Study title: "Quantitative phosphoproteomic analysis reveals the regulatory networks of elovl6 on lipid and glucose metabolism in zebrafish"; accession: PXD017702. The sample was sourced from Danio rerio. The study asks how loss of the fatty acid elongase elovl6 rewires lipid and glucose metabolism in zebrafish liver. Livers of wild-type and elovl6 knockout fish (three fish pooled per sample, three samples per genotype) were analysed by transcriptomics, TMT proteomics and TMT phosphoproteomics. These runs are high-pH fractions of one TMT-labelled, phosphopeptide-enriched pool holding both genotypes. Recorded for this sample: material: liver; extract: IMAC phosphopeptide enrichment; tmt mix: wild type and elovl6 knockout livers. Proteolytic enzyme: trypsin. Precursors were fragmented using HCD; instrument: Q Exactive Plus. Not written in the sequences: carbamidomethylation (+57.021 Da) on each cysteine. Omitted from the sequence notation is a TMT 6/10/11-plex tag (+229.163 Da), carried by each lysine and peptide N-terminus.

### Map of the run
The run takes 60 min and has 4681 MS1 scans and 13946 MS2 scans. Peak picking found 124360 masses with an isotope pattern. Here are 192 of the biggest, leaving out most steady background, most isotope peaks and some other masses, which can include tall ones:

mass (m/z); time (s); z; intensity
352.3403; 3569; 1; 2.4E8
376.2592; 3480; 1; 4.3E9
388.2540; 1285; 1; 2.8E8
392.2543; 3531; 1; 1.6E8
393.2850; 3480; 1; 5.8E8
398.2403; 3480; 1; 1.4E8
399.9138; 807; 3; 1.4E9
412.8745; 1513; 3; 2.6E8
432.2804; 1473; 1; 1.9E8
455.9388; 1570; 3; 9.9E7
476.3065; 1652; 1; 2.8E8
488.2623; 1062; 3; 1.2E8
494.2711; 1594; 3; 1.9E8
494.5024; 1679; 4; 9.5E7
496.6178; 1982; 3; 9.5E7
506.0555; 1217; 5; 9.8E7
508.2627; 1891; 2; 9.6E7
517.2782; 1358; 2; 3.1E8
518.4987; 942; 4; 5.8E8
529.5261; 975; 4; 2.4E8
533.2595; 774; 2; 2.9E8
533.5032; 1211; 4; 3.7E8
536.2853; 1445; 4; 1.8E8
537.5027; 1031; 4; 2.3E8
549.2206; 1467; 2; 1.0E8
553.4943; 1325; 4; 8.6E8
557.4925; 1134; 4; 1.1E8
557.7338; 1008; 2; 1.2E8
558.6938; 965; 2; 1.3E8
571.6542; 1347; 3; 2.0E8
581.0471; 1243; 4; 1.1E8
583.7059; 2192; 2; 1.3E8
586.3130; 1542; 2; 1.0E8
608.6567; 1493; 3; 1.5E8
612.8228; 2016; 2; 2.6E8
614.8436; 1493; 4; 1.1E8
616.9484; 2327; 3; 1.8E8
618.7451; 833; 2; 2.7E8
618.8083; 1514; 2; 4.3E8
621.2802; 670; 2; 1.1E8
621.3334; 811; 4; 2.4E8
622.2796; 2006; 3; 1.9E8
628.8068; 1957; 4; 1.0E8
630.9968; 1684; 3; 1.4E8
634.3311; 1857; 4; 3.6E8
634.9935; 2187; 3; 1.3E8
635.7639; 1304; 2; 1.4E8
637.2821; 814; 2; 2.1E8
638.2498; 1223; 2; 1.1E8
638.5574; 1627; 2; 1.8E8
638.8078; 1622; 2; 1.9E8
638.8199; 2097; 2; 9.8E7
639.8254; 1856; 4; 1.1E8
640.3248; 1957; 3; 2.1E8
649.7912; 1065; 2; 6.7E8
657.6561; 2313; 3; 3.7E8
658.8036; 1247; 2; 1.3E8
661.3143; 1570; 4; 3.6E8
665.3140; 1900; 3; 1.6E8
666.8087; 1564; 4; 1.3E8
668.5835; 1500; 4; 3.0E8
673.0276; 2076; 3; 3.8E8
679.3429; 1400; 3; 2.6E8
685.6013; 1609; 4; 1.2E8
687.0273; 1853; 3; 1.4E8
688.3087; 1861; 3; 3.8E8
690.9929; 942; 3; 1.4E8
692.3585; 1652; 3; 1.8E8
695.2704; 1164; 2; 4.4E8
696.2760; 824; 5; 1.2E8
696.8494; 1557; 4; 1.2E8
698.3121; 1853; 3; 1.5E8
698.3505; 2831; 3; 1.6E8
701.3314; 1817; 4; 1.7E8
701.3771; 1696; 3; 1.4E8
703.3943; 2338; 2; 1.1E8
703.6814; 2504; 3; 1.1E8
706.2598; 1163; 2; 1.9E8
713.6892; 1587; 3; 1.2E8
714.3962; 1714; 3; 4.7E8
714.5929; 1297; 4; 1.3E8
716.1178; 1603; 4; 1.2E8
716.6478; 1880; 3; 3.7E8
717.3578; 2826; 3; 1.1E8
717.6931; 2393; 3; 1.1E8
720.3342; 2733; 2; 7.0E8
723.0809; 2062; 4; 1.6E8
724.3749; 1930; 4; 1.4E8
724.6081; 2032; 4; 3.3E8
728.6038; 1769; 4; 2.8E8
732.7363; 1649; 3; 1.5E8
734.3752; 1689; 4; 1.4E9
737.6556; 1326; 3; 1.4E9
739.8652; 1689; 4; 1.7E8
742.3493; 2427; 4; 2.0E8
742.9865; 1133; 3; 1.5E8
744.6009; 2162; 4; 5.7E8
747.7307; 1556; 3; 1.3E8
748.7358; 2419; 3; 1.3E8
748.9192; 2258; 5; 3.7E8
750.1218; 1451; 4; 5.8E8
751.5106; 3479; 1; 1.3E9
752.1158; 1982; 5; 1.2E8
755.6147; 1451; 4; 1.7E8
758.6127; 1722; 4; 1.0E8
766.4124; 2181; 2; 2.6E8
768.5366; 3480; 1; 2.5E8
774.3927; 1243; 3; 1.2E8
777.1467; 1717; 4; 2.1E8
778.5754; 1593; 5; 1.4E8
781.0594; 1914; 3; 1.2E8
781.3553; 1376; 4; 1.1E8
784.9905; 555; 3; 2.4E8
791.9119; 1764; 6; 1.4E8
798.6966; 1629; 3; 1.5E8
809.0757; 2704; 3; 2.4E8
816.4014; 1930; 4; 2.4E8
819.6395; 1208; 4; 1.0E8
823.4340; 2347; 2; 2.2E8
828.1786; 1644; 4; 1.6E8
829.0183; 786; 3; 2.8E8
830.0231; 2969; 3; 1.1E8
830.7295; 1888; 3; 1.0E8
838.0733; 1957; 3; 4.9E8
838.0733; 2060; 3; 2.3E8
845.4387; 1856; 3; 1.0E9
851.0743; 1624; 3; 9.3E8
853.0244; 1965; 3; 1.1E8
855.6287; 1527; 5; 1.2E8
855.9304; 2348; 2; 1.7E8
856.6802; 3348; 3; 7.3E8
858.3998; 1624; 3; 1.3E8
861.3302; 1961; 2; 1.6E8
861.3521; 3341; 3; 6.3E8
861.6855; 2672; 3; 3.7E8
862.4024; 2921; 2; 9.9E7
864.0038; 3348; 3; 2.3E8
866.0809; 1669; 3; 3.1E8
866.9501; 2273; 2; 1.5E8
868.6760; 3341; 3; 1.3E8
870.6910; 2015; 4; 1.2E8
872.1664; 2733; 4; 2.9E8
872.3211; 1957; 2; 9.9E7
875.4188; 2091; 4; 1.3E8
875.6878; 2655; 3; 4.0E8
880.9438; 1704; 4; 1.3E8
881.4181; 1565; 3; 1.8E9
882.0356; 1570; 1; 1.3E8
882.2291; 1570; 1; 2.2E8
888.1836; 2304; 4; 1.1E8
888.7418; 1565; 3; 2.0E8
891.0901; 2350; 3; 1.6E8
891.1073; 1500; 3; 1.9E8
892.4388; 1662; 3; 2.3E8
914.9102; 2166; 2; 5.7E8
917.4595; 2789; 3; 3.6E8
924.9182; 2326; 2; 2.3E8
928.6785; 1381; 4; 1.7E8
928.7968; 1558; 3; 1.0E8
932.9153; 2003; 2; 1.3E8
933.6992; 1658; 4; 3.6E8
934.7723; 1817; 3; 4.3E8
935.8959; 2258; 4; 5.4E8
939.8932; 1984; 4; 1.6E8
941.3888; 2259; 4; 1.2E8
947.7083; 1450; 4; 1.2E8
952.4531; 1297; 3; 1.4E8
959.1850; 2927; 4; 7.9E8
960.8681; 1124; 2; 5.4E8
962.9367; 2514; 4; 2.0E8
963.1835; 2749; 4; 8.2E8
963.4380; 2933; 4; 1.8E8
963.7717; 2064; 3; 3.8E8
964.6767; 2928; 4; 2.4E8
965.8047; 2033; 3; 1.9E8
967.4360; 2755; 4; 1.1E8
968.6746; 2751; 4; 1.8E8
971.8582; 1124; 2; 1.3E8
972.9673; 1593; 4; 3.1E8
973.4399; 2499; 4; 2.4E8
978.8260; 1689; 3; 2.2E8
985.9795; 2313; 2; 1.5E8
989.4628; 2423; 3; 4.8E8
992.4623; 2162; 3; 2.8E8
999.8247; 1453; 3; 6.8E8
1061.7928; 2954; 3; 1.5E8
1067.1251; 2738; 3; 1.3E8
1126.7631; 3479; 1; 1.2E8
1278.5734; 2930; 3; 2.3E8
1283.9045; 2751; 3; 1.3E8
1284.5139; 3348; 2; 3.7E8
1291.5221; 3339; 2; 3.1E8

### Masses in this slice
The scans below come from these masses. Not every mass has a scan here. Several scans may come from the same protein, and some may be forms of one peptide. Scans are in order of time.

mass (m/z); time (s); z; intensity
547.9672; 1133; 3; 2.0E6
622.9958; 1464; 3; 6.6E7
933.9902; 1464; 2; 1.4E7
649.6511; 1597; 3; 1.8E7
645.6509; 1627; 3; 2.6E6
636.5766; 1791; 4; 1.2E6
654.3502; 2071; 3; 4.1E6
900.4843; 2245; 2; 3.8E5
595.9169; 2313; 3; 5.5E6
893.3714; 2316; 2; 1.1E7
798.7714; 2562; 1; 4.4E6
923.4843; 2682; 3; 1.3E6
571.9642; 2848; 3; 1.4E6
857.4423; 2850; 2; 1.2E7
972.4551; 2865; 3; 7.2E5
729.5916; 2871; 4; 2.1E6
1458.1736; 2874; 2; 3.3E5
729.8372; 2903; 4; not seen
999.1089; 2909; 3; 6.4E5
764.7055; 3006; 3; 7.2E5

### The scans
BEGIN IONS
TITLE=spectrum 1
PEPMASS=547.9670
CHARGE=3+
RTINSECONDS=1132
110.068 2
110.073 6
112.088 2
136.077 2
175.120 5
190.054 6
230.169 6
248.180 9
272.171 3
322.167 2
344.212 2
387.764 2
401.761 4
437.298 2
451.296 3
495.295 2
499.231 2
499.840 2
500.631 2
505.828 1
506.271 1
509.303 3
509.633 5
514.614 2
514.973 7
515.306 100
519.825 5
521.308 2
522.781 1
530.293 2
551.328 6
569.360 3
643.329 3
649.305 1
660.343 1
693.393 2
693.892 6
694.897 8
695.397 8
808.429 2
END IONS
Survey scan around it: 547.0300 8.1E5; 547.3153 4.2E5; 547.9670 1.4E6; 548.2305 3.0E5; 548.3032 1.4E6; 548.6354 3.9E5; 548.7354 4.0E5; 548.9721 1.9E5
Top hit: KNTVHVYS[Phospho]R, 0.99
Matched peaks: 175.120 is y1, 401.761 is b3++, 451.296 is b4++, 519.825 is b5++, 569.360 is b6++, 506.271 is y4-H3PO4, 643.329 is y5-H3PO4, 322.167 is y5-H3PO4++, 515.306 is parent-H3PO4+++, 110.073 is immonium H, 136.077 is immonium Y, 230.169 is intact tag

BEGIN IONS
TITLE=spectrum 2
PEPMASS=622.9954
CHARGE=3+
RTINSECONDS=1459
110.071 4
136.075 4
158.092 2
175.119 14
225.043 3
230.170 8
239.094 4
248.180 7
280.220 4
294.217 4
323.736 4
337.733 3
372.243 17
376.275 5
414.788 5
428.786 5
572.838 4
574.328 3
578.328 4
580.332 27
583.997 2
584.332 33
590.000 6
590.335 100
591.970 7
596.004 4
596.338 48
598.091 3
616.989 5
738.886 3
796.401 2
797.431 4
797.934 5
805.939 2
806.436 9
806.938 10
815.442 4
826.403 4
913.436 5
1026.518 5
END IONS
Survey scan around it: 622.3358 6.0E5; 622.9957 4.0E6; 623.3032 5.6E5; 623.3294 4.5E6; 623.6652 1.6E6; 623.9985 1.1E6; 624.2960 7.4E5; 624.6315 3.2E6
Top hit: KSS[Phospho]ISSNYTSVR, 0.95; alternatively KS[Phospho]SISSNYTSVR, 0.05
Same sequence; the site is what is uncertain.
Matched peaks (best match): 175.119 is y1, 826.403 is y7, 913.436 is y8, 1026.518 is y9, 294.217 is b1++, 337.733 is b2++, 158.092 is y1-NH3, 372.243 is b3-H3PO4++, 428.786 is b4-H3PO4++, 572.838 is b7-H3PO4++, 590.335 is parent-H3PO4+++, 616.989 is parent-H2O+++, 136.075 is immonium Y, 230.170 is intact tag

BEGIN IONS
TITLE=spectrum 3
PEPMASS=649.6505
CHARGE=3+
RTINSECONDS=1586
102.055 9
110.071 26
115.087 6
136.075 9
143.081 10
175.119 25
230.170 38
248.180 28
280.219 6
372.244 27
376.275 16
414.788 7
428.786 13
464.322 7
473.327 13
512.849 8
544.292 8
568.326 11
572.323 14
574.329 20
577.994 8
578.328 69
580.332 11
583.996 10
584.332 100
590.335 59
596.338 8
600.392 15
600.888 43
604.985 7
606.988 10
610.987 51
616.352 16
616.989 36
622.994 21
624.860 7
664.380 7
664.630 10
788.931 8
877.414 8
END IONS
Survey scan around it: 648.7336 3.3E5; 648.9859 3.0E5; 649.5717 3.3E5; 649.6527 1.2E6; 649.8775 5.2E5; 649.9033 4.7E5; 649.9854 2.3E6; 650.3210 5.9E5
Top hit: KSS[Phospho]ISS[Phospho]NYTSVR, 0.20; alternatively KSS[Phospho]IS[Phospho]SNYTSVR, 0.15; alternatively KSS[Phospho]ISSNYTS[Phospho]VR, 0.10; alternatively KS[Phospho]SISS[Phospho]NYTSVR, 0.10
Same sequence; the site is what is uncertain.
Matched peaks (best match): 175.119 is y1, 372.244 is b3-H3PO4++, 428.786 is b4-H3PO4++, 616.989 is parent-H3PO4+++, 136.075 is immonium Y, 230.170 is intact tag

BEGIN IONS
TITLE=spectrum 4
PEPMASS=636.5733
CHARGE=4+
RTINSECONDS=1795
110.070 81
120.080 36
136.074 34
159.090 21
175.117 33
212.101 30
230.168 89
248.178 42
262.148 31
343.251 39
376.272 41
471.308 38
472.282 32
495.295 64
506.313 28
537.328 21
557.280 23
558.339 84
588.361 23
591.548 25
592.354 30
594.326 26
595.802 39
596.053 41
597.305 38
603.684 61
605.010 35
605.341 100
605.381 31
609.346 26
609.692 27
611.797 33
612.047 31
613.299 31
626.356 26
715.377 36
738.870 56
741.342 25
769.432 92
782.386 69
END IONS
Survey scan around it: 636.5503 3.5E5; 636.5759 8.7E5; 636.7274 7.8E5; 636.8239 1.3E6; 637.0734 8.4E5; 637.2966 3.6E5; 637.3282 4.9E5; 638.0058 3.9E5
Top hit: LQSPNLSSSDES[Phospho]PKSSVSR, 0.90
Matched peaks: 175.117 is y1, 262.148 is y2, 495.295 is y7++, 343.251 is b1, 471.308 is b2, 558.339 is b3, 769.432 is b5, 594.326 is y9-H3PO4++, 738.870 is y12-H3PO4++, 782.386 is y13-H3PO4++, 230.168 is intact tag

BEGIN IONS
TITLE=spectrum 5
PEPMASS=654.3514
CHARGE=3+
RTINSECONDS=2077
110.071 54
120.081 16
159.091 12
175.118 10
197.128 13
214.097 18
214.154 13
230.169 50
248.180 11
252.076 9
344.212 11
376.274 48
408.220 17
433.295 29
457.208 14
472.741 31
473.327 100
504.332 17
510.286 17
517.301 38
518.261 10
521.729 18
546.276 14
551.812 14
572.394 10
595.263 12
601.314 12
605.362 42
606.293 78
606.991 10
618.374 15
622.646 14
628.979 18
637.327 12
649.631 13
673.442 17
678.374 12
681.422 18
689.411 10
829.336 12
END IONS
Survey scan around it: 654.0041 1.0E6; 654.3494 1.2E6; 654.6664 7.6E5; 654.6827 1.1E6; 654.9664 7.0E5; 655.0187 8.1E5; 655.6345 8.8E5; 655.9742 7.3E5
Top hit: NPS[Phospho]PAHEFVTVPK, 0.99
Matched peaks: 376.274 is y1, 473.327 is y2, 572.394 is y3, 673.442 is y4, 344.212 is b1, 457.208 is b6++, 521.729 is b7++, 595.263 is b8++, 510.286 is b3-H3PO4, 678.374 is b5-H3PO4, 408.220 is b6-H3PO4++, 472.741 is b7-H3PO4++, 546.276 is b8-H3PO4++, 197.128 is int VP, 110.071 is immonium H, 120.081 is immonium F, 230.169 is intact tag

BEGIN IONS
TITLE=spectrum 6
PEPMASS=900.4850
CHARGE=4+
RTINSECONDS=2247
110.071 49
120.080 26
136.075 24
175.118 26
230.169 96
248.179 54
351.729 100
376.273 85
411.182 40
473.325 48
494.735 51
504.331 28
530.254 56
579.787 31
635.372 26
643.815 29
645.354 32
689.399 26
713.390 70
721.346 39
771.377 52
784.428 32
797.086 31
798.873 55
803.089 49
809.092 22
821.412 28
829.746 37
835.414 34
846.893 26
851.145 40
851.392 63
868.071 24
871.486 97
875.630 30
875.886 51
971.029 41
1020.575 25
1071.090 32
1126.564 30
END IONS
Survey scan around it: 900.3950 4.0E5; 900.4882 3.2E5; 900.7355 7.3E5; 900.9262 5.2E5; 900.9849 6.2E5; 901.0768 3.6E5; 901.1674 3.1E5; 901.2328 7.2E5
Top hit: T[Phospho]PTLEHAVQTATVAQPAAATSAASQKPAVSR, 0.85; alternatively TPT[Phospho]LEHAVQTATVAQPAAATSAASQKPAVSR, 0.05
Same sequence; the site is what is uncertain.
Matched peaks (best match): 175.118 is y1, 871.486 is y16++, 971.029 is y18++, 1020.575 is y19++, 1071.090 is y20++, 411.182 is b1, 494.735 is b6++, 530.254 is b7++, 579.787 is b8++, 643.815 is b9++, 645.354 is b10-H3PO4++, 721.346 is b11-NH3++, 771.377 is b12-H2O++, 1126.564 is b20-NH3++, 110.071 is immonium H, 230.169 is intact tag

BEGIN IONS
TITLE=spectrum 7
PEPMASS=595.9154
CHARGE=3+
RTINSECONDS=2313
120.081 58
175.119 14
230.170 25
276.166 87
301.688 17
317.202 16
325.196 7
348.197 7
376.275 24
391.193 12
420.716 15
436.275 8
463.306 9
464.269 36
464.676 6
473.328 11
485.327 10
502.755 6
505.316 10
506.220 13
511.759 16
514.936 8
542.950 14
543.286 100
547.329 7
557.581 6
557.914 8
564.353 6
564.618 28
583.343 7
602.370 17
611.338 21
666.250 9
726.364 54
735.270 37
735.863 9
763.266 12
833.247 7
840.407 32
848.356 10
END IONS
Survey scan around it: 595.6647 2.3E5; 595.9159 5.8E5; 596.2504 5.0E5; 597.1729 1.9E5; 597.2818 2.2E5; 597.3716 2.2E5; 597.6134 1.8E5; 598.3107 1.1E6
Top hit: SFFDNIS[Phospho]CDDTR, 0.99
Matched peaks: 175.119 is y1, 276.166 is y2, 391.193 is y3, 506.220 is y4, 666.250 is y5, 833.247 is y6, 735.270 is y11++, 317.202 is b1, 464.269 is b2, 611.338 is b3, 726.364 is b4, 840.407 is b5, 848.356 is y7-H3PO4, 436.275 is a2, 583.343 is a3, 120.081 is immonium F, 230.170 is intact tag

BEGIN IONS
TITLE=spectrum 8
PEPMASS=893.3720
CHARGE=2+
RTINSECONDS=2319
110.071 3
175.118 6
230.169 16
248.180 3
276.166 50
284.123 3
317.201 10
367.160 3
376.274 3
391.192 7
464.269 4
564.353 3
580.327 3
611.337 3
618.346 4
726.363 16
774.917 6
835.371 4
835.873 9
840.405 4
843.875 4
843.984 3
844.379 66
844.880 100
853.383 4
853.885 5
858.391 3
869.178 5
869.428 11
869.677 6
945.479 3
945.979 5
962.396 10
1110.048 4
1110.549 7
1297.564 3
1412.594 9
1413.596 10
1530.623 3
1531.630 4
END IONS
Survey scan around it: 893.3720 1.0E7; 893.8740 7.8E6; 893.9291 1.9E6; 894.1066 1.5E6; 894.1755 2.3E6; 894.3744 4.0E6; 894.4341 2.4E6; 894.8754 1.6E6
The same neutral mass as scan 7, at another charge and at about the same time. The peaks in common include scan 7's b1, b2, b3, b4, b5, y1, y2 and y3.
Top hit: SFFDNIS[Phospho]CDDTR, 0.99
Matched peaks: 175.118 is y1, 276.166 is y2, 391.192 is y3, 317.201 is b1, 464.269 is b2, 611.337 is b3, 726.363 is b4, 840.405 is b5, 962.396 is y8-H3PO4, 1297.564 is b9-H3PO4, 1412.594 is b10-H3PO4, 844.379 is parent-H3PO4++, 230.169 is intact tag, 844.880 is parent-H3PO4++ iso1, 1413.596 is b10-H3PO4 iso1

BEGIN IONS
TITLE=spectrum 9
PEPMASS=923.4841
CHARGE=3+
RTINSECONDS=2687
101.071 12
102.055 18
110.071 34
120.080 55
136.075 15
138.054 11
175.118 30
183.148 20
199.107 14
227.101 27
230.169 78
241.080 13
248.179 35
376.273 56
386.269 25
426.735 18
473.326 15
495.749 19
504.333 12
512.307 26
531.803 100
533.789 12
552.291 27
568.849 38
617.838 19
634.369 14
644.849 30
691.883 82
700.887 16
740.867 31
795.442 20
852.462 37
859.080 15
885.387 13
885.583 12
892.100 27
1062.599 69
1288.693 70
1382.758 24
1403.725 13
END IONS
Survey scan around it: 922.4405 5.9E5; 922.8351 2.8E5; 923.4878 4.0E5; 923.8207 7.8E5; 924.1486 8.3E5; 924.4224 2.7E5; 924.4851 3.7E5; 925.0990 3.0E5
Top hit: RPAS[Phospho]TVSLLMDPEPLGPHTATIR, 0.60; alternatively RPAST[Phospho]VSLLMDPEPLGPHTATIR, 0.20; alternatively RPASTVS[Phospho]LLMDPEPLGPHTATIR, 0.10
Same sequence; the site is what is uncertain.
Matched peaks (best match): 175.118 is y1, 795.442 is y7, 852.462 is y8, 426.735 is y8++, 1062.599 is y10, 531.803 is y10++, 1288.693 is y12, 644.849 is y12++, 1403.725 is y13, 386.269 is b1, 617.838 is b9++, 740.867 is b11++, 495.749 is b7-H2O++, 512.307 is b8-H3PO4++, 552.291 is b8-H2O++, 568.849 is b9-H3PO4++, 634.369 is b10-H3PO4++, 1382.758 is b11-H3PO4, 691.883 is b11-H3PO4++, 199.107 is int PE-CO, 227.101 is int PE, 102.055 is immonium E, 110.071 is immonium H, 230.169 is intact tag

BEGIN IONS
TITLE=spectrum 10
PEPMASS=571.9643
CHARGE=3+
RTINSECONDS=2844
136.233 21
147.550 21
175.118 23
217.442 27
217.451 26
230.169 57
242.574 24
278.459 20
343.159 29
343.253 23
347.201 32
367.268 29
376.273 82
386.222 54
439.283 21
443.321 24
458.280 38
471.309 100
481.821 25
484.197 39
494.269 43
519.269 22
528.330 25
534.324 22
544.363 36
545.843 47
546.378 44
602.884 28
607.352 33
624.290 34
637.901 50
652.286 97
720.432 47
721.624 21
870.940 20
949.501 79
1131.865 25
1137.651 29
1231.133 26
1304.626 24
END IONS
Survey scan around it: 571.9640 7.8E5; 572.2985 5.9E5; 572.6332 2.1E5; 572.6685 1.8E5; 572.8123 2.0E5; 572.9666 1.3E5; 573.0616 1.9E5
Top hit: SS[Phospho]PALGGDLLFATR, 0.85; alternatively S[Phospho]SPALGGDLLFATR, 0.10
Same sequence; the site is what is uncertain.
Matched peaks (best match): 175.118 is y1, 347.201 is y3, 494.269 is y4, 607.352 is y5, 720.432 is y6, 949.501 is y9, 484.197 is b2, 652.286 is b4, 386.222 is b2-H3PO4, 624.290 is a4, 343.159 is int LGGD, 230.169 is intact tag

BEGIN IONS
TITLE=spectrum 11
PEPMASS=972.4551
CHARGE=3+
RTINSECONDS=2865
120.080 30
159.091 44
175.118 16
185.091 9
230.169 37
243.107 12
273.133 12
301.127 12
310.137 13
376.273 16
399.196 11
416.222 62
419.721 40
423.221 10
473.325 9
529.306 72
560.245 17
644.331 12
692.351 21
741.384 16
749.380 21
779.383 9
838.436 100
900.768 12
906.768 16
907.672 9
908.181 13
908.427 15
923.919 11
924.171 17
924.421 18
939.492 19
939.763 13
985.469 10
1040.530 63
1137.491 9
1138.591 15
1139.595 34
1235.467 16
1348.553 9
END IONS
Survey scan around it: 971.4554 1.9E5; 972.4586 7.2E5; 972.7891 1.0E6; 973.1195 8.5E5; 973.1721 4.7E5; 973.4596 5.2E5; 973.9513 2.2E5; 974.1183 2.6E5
Top hit: SFNNSS[Phospho]SSDLQNWVTTPPDIPGSR, 0.65; alternatively SFNNSSS[Phospho]SDLQNWVTTPPDIPGSR, 0.20; alternatively SFNNSSSS[Phospho]DLQNWVTTPPDIPGSR, 0.10
Same sequence; the site is what is uncertain.
Matched peaks (best match): 175.118 is y1, 416.222 is y4, 529.306 is y5, 644.331 is y6, 741.384 is y7, 838.436 is y8, 419.721 is y8++, 1040.530 is y10, 1139.595 is y11, 985.469 is y18++, 692.351 is b4, 779.383 is b5, 1235.467 is b9, 1348.553 is b10, 399.196 is y4-NH3, 1137.491 is b9-H3PO4, 243.107 is int QN, 273.133 is int NW-CO, 301.127 is int NW, 310.137 is int PPD, 423.221 is int PPDI, 120.080 is immonium F, 159.091 is immonium W, 230.169 is intact tag

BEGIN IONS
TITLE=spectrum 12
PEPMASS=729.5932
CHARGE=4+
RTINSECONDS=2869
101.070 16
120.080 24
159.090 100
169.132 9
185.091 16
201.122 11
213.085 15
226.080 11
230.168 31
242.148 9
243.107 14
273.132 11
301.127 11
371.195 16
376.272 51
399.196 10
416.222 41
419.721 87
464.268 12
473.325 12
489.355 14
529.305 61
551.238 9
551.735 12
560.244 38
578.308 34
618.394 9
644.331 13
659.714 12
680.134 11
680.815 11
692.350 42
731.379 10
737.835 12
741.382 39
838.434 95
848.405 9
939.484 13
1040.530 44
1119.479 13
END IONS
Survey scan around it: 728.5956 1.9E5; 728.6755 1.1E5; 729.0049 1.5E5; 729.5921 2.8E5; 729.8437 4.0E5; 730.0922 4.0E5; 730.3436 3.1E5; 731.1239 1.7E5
Top hit: SFNNS[Phospho]SSSDLQNWVTTPPDIPGSR, 0.30; alternatively SFNNSS[Phospho]SSDLQNWVTTPPDIPGSR, 0.20; alternatively SFNNSSSS[Phospho]DLQNWVTTPPDIPGSR, 0.20; alternatively SFNNSSS[Phospho]SDLQNWVTTPPDIPGSR, 0.15
Same sequence; the site is what is uncertain.
Matched peaks (best match): 416.222 is y4, 529.305 is y5, 644.331 is y6, 741.382 is y7, 371.195 is y7++, 838.434 is y8, 419.721 is y8++, 939.484 is y9, 1040.530 is y10, 464.268 is b2, 578.308 is b3, 692.350 is b4, 399.196 is y4-NH3, 848.405 is b6-H3PO4, 185.091 is int PD-CO, 201.122 is int VT, 213.085 is int PD, 242.148 is int LQ, 243.107 is int QN, 273.132 is int NW-CO, 301.127 is int NW, 101.070 is immonium Q, 120.080 is immonium F, 159.090 is immonium W, 230.168 is intact tag

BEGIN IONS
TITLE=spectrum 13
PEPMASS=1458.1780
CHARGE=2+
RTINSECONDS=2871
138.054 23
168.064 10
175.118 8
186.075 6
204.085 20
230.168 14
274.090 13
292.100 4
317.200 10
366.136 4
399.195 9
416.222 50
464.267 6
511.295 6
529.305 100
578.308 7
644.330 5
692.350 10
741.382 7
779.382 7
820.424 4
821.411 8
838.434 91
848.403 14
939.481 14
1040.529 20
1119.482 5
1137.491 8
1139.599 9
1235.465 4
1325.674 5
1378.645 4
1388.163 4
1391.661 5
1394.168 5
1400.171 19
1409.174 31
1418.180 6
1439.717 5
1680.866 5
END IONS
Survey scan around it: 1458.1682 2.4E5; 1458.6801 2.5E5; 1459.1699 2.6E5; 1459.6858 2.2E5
Top hit: SFNNSS[Phospho]SSDLQNWVTTPPDIPGSR, 0.45; alternatively SFNNSSS[Phospho]SDLQNWVTTPPDIPGSR, 0.25; alternatively SFNNSSSS[Phospho]DLQNWVTTPPDIPGSR, 0.25
Same sequence; the site is what is uncertain.
Matched peaks (best match): 175.118 is y1, 416.222 is y4, 529.305 is y5, 644.330 is y6, 741.382 is y7, 838.434 is y8, 939.481 is y9, 1040.529 is y10, 1139.599 is y11, 1325.674 is y12, 1439.717 is y13, 1680.866 is y15, 317.200 is b1, 464.267 is b2, 578.308 is b3, 692.350 is b4, 779.382 is b5, 1235.465 is b9, 399.195 is y4-NH3, 511.295 is y5-H2O, 820.424 is y8-H2O, 821.411 is y8-NH3, 848.403 is b6-H3PO4, 1137.491 is b9-H3PO4, 1409.174 is parent-H3PO4++, 230.168 is intact tag

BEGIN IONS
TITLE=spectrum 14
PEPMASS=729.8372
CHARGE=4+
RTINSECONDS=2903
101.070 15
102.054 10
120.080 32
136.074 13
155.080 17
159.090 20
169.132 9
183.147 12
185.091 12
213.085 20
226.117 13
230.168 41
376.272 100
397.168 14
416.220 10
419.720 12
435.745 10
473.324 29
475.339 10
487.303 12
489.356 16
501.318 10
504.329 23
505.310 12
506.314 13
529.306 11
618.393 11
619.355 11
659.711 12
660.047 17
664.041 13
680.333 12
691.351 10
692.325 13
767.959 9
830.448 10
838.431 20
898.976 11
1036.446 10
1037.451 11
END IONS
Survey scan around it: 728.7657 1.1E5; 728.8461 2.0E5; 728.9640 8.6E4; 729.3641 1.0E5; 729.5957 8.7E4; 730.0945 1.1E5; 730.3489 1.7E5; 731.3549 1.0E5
Top hit: not identified

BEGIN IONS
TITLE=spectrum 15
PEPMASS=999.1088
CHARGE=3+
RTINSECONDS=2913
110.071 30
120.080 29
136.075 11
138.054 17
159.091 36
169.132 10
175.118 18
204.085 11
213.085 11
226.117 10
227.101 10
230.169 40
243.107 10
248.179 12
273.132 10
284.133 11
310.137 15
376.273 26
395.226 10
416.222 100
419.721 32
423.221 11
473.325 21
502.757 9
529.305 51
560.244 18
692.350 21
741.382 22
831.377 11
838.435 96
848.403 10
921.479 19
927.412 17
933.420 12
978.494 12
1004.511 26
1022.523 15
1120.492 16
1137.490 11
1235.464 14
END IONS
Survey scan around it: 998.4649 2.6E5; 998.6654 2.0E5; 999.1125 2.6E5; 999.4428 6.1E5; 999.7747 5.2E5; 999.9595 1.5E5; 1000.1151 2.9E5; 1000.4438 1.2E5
Top hit: SFNNS[Phospho]SSSDLQNWVTT[Phospho]PPDIPGSR, 0.40; alternatively SFNNSS[Phospho]SSDLQNWVTT[Phospho]PPDIPGSR, 0.20; alternatively SFNNSSS[Phospho]SDLQNWVTT[Phospho]PPDIPGSR, 0.10; alternatively SFNNSSSS[Phospho]DLQNWVTT[Phospho]PPDIPGSR, 0.10
Same sequence; the site is what is uncertain.
Matched peaks (best match): 175.118 is y1, 416.222 is y4, 529.305 is y5, 741.382 is y7, 838.435 is y8, 419.721 is y8++, 1120.492 is y10, 692.350 is b4, 1235.464 is b9, 921.479 is y9-H3PO4, 1022.523 is y10-H3PO4, 848.403 is b6-H3PO4, 1137.490 is b9-H3PO4, 213.085 is int PD, 243.107 is int QN, 310.137 is int PPD, 423.221 is int PPDI, 120.080 is immonium F, 159.091 is immonium W, 230.169 is intact tag

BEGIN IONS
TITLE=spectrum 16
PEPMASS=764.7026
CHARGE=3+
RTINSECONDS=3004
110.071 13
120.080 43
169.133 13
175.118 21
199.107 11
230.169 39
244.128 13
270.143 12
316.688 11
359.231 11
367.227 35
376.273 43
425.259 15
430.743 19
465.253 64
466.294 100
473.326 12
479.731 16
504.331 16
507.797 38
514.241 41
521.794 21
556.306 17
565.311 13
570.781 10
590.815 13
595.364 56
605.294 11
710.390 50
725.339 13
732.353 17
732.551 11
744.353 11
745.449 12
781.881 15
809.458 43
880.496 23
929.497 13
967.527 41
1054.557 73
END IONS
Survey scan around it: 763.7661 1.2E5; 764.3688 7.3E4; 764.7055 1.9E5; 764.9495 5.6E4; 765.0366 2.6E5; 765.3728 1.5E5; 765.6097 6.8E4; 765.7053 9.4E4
Top hit: HVPS[Phospho]LDS[Phospho]ISSAVDGLHLR, 0.99
Matched peaks: 175.118 is y1, 425.259 is y3, 595.364 is y5, 710.390 is y6, 809.458 is y7, 880.496 is y8, 967.527 is y9, 1054.557 is y10, 725.339 is y13++, 781.881 is y14++, 367.227 is b1, 466.294 is b2, 479.731 is b6++, 316.688 is b4-H3PO4++, 745.449 is b5-H3PO4, 430.743 is b6-H3PO4++, 514.241 is b7-H3PO4++, 570.781 is b8-H3PO4++, 110.071 is immonium H, 230.169 is intact tag

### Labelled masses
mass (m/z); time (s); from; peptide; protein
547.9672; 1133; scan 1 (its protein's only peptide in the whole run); KNTVHVYS[Phospho]R; cat (rests on one peptide)
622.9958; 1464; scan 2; KSS[Phospho]ISSNYTSVR (site uncertain); mtss1
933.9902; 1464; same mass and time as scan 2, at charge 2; KSS[Phospho]ISSNYTSVR (site uncertain); mtss1
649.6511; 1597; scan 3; KSS[Phospho]ISS[Phospho]NYTSVR (only a guess); mtss1, if the peptide is right
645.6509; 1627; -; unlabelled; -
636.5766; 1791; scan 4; LQSPNLSSSDES[Phospho]PKSSVSR; sntb2
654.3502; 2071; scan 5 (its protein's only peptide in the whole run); NPS[Phospho]PAHEFVTVPK; phf11 (rests on one peptide)
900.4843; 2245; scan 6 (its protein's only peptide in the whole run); T[Phospho]PTLEHAVQTATVAQPAAATSAASQKPAVSR (site uncertain); lsm14ab (rests on one peptide)
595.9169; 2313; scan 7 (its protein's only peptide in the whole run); SFFDNIS[Phospho]CDDTR; lsm14ab (rests on one peptide)
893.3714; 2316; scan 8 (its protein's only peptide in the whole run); SFFDNIS[Phospho]CDDTR; lsm14ab (rests on one peptide)
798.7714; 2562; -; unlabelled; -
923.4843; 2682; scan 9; RPAS[Phospho]TVSLLMDPEPLGPHTATIR (site uncertain); mtss1
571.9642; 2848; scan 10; SS[Phospho]PALGGDLLFATR (site uncertain); sntb2
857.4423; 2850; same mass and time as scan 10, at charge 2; SS[Phospho]PALGGDLLFATR (site uncertain); sntb2
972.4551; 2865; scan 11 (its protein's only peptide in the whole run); SFNNSS[Phospho]SSDLQNWVTTPPDIPGSR (site uncertain); slc25a46 (rests on one peptide)
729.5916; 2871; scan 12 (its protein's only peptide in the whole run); SFNNS[Phospho]SSSDLQNWVTTPPDIPGSR (site uncertain); slc25a46 (rests on one peptide)
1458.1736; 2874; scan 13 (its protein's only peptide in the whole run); SFNNSS[Phospho]SSDLQNWVTTPPDIPGSR (site uncertain); slc25a46 (rests on one peptide)
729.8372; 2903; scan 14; unlabelled; -
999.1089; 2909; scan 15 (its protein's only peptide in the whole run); SFNNS[Phospho]SSSDLQNWVTT[Phospho]PPDIPGSR (site uncertain); slc25a46 (rests on one peptide)
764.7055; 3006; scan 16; HVPS[Phospho]LDS[Phospho]ISSAVDGLHLR; mtss1

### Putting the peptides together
- Scans 2, 9 and 16: 3 peptides of Protein MTSS 1 isoform X1 (mtss1, A0AB32TQT7). These scans cover residues 270-299 and 487-509 of its 743 residues. Scan 3 may belong here too.
- Scans 4 and 10: 2 peptides of Beta-2-syntrophin (sntb2, E7FDL7). These scans cover residues 207-225 and 373-386 of its 519 residues.
- Scans 6, 7 and 8: 2 peptides of LSM14A mRNA processing body assembly factor b isoform X4 (lsm14ab, A0AC58HSZ2). These scans cover residues 25-55 and 207-218 of its 321 residues.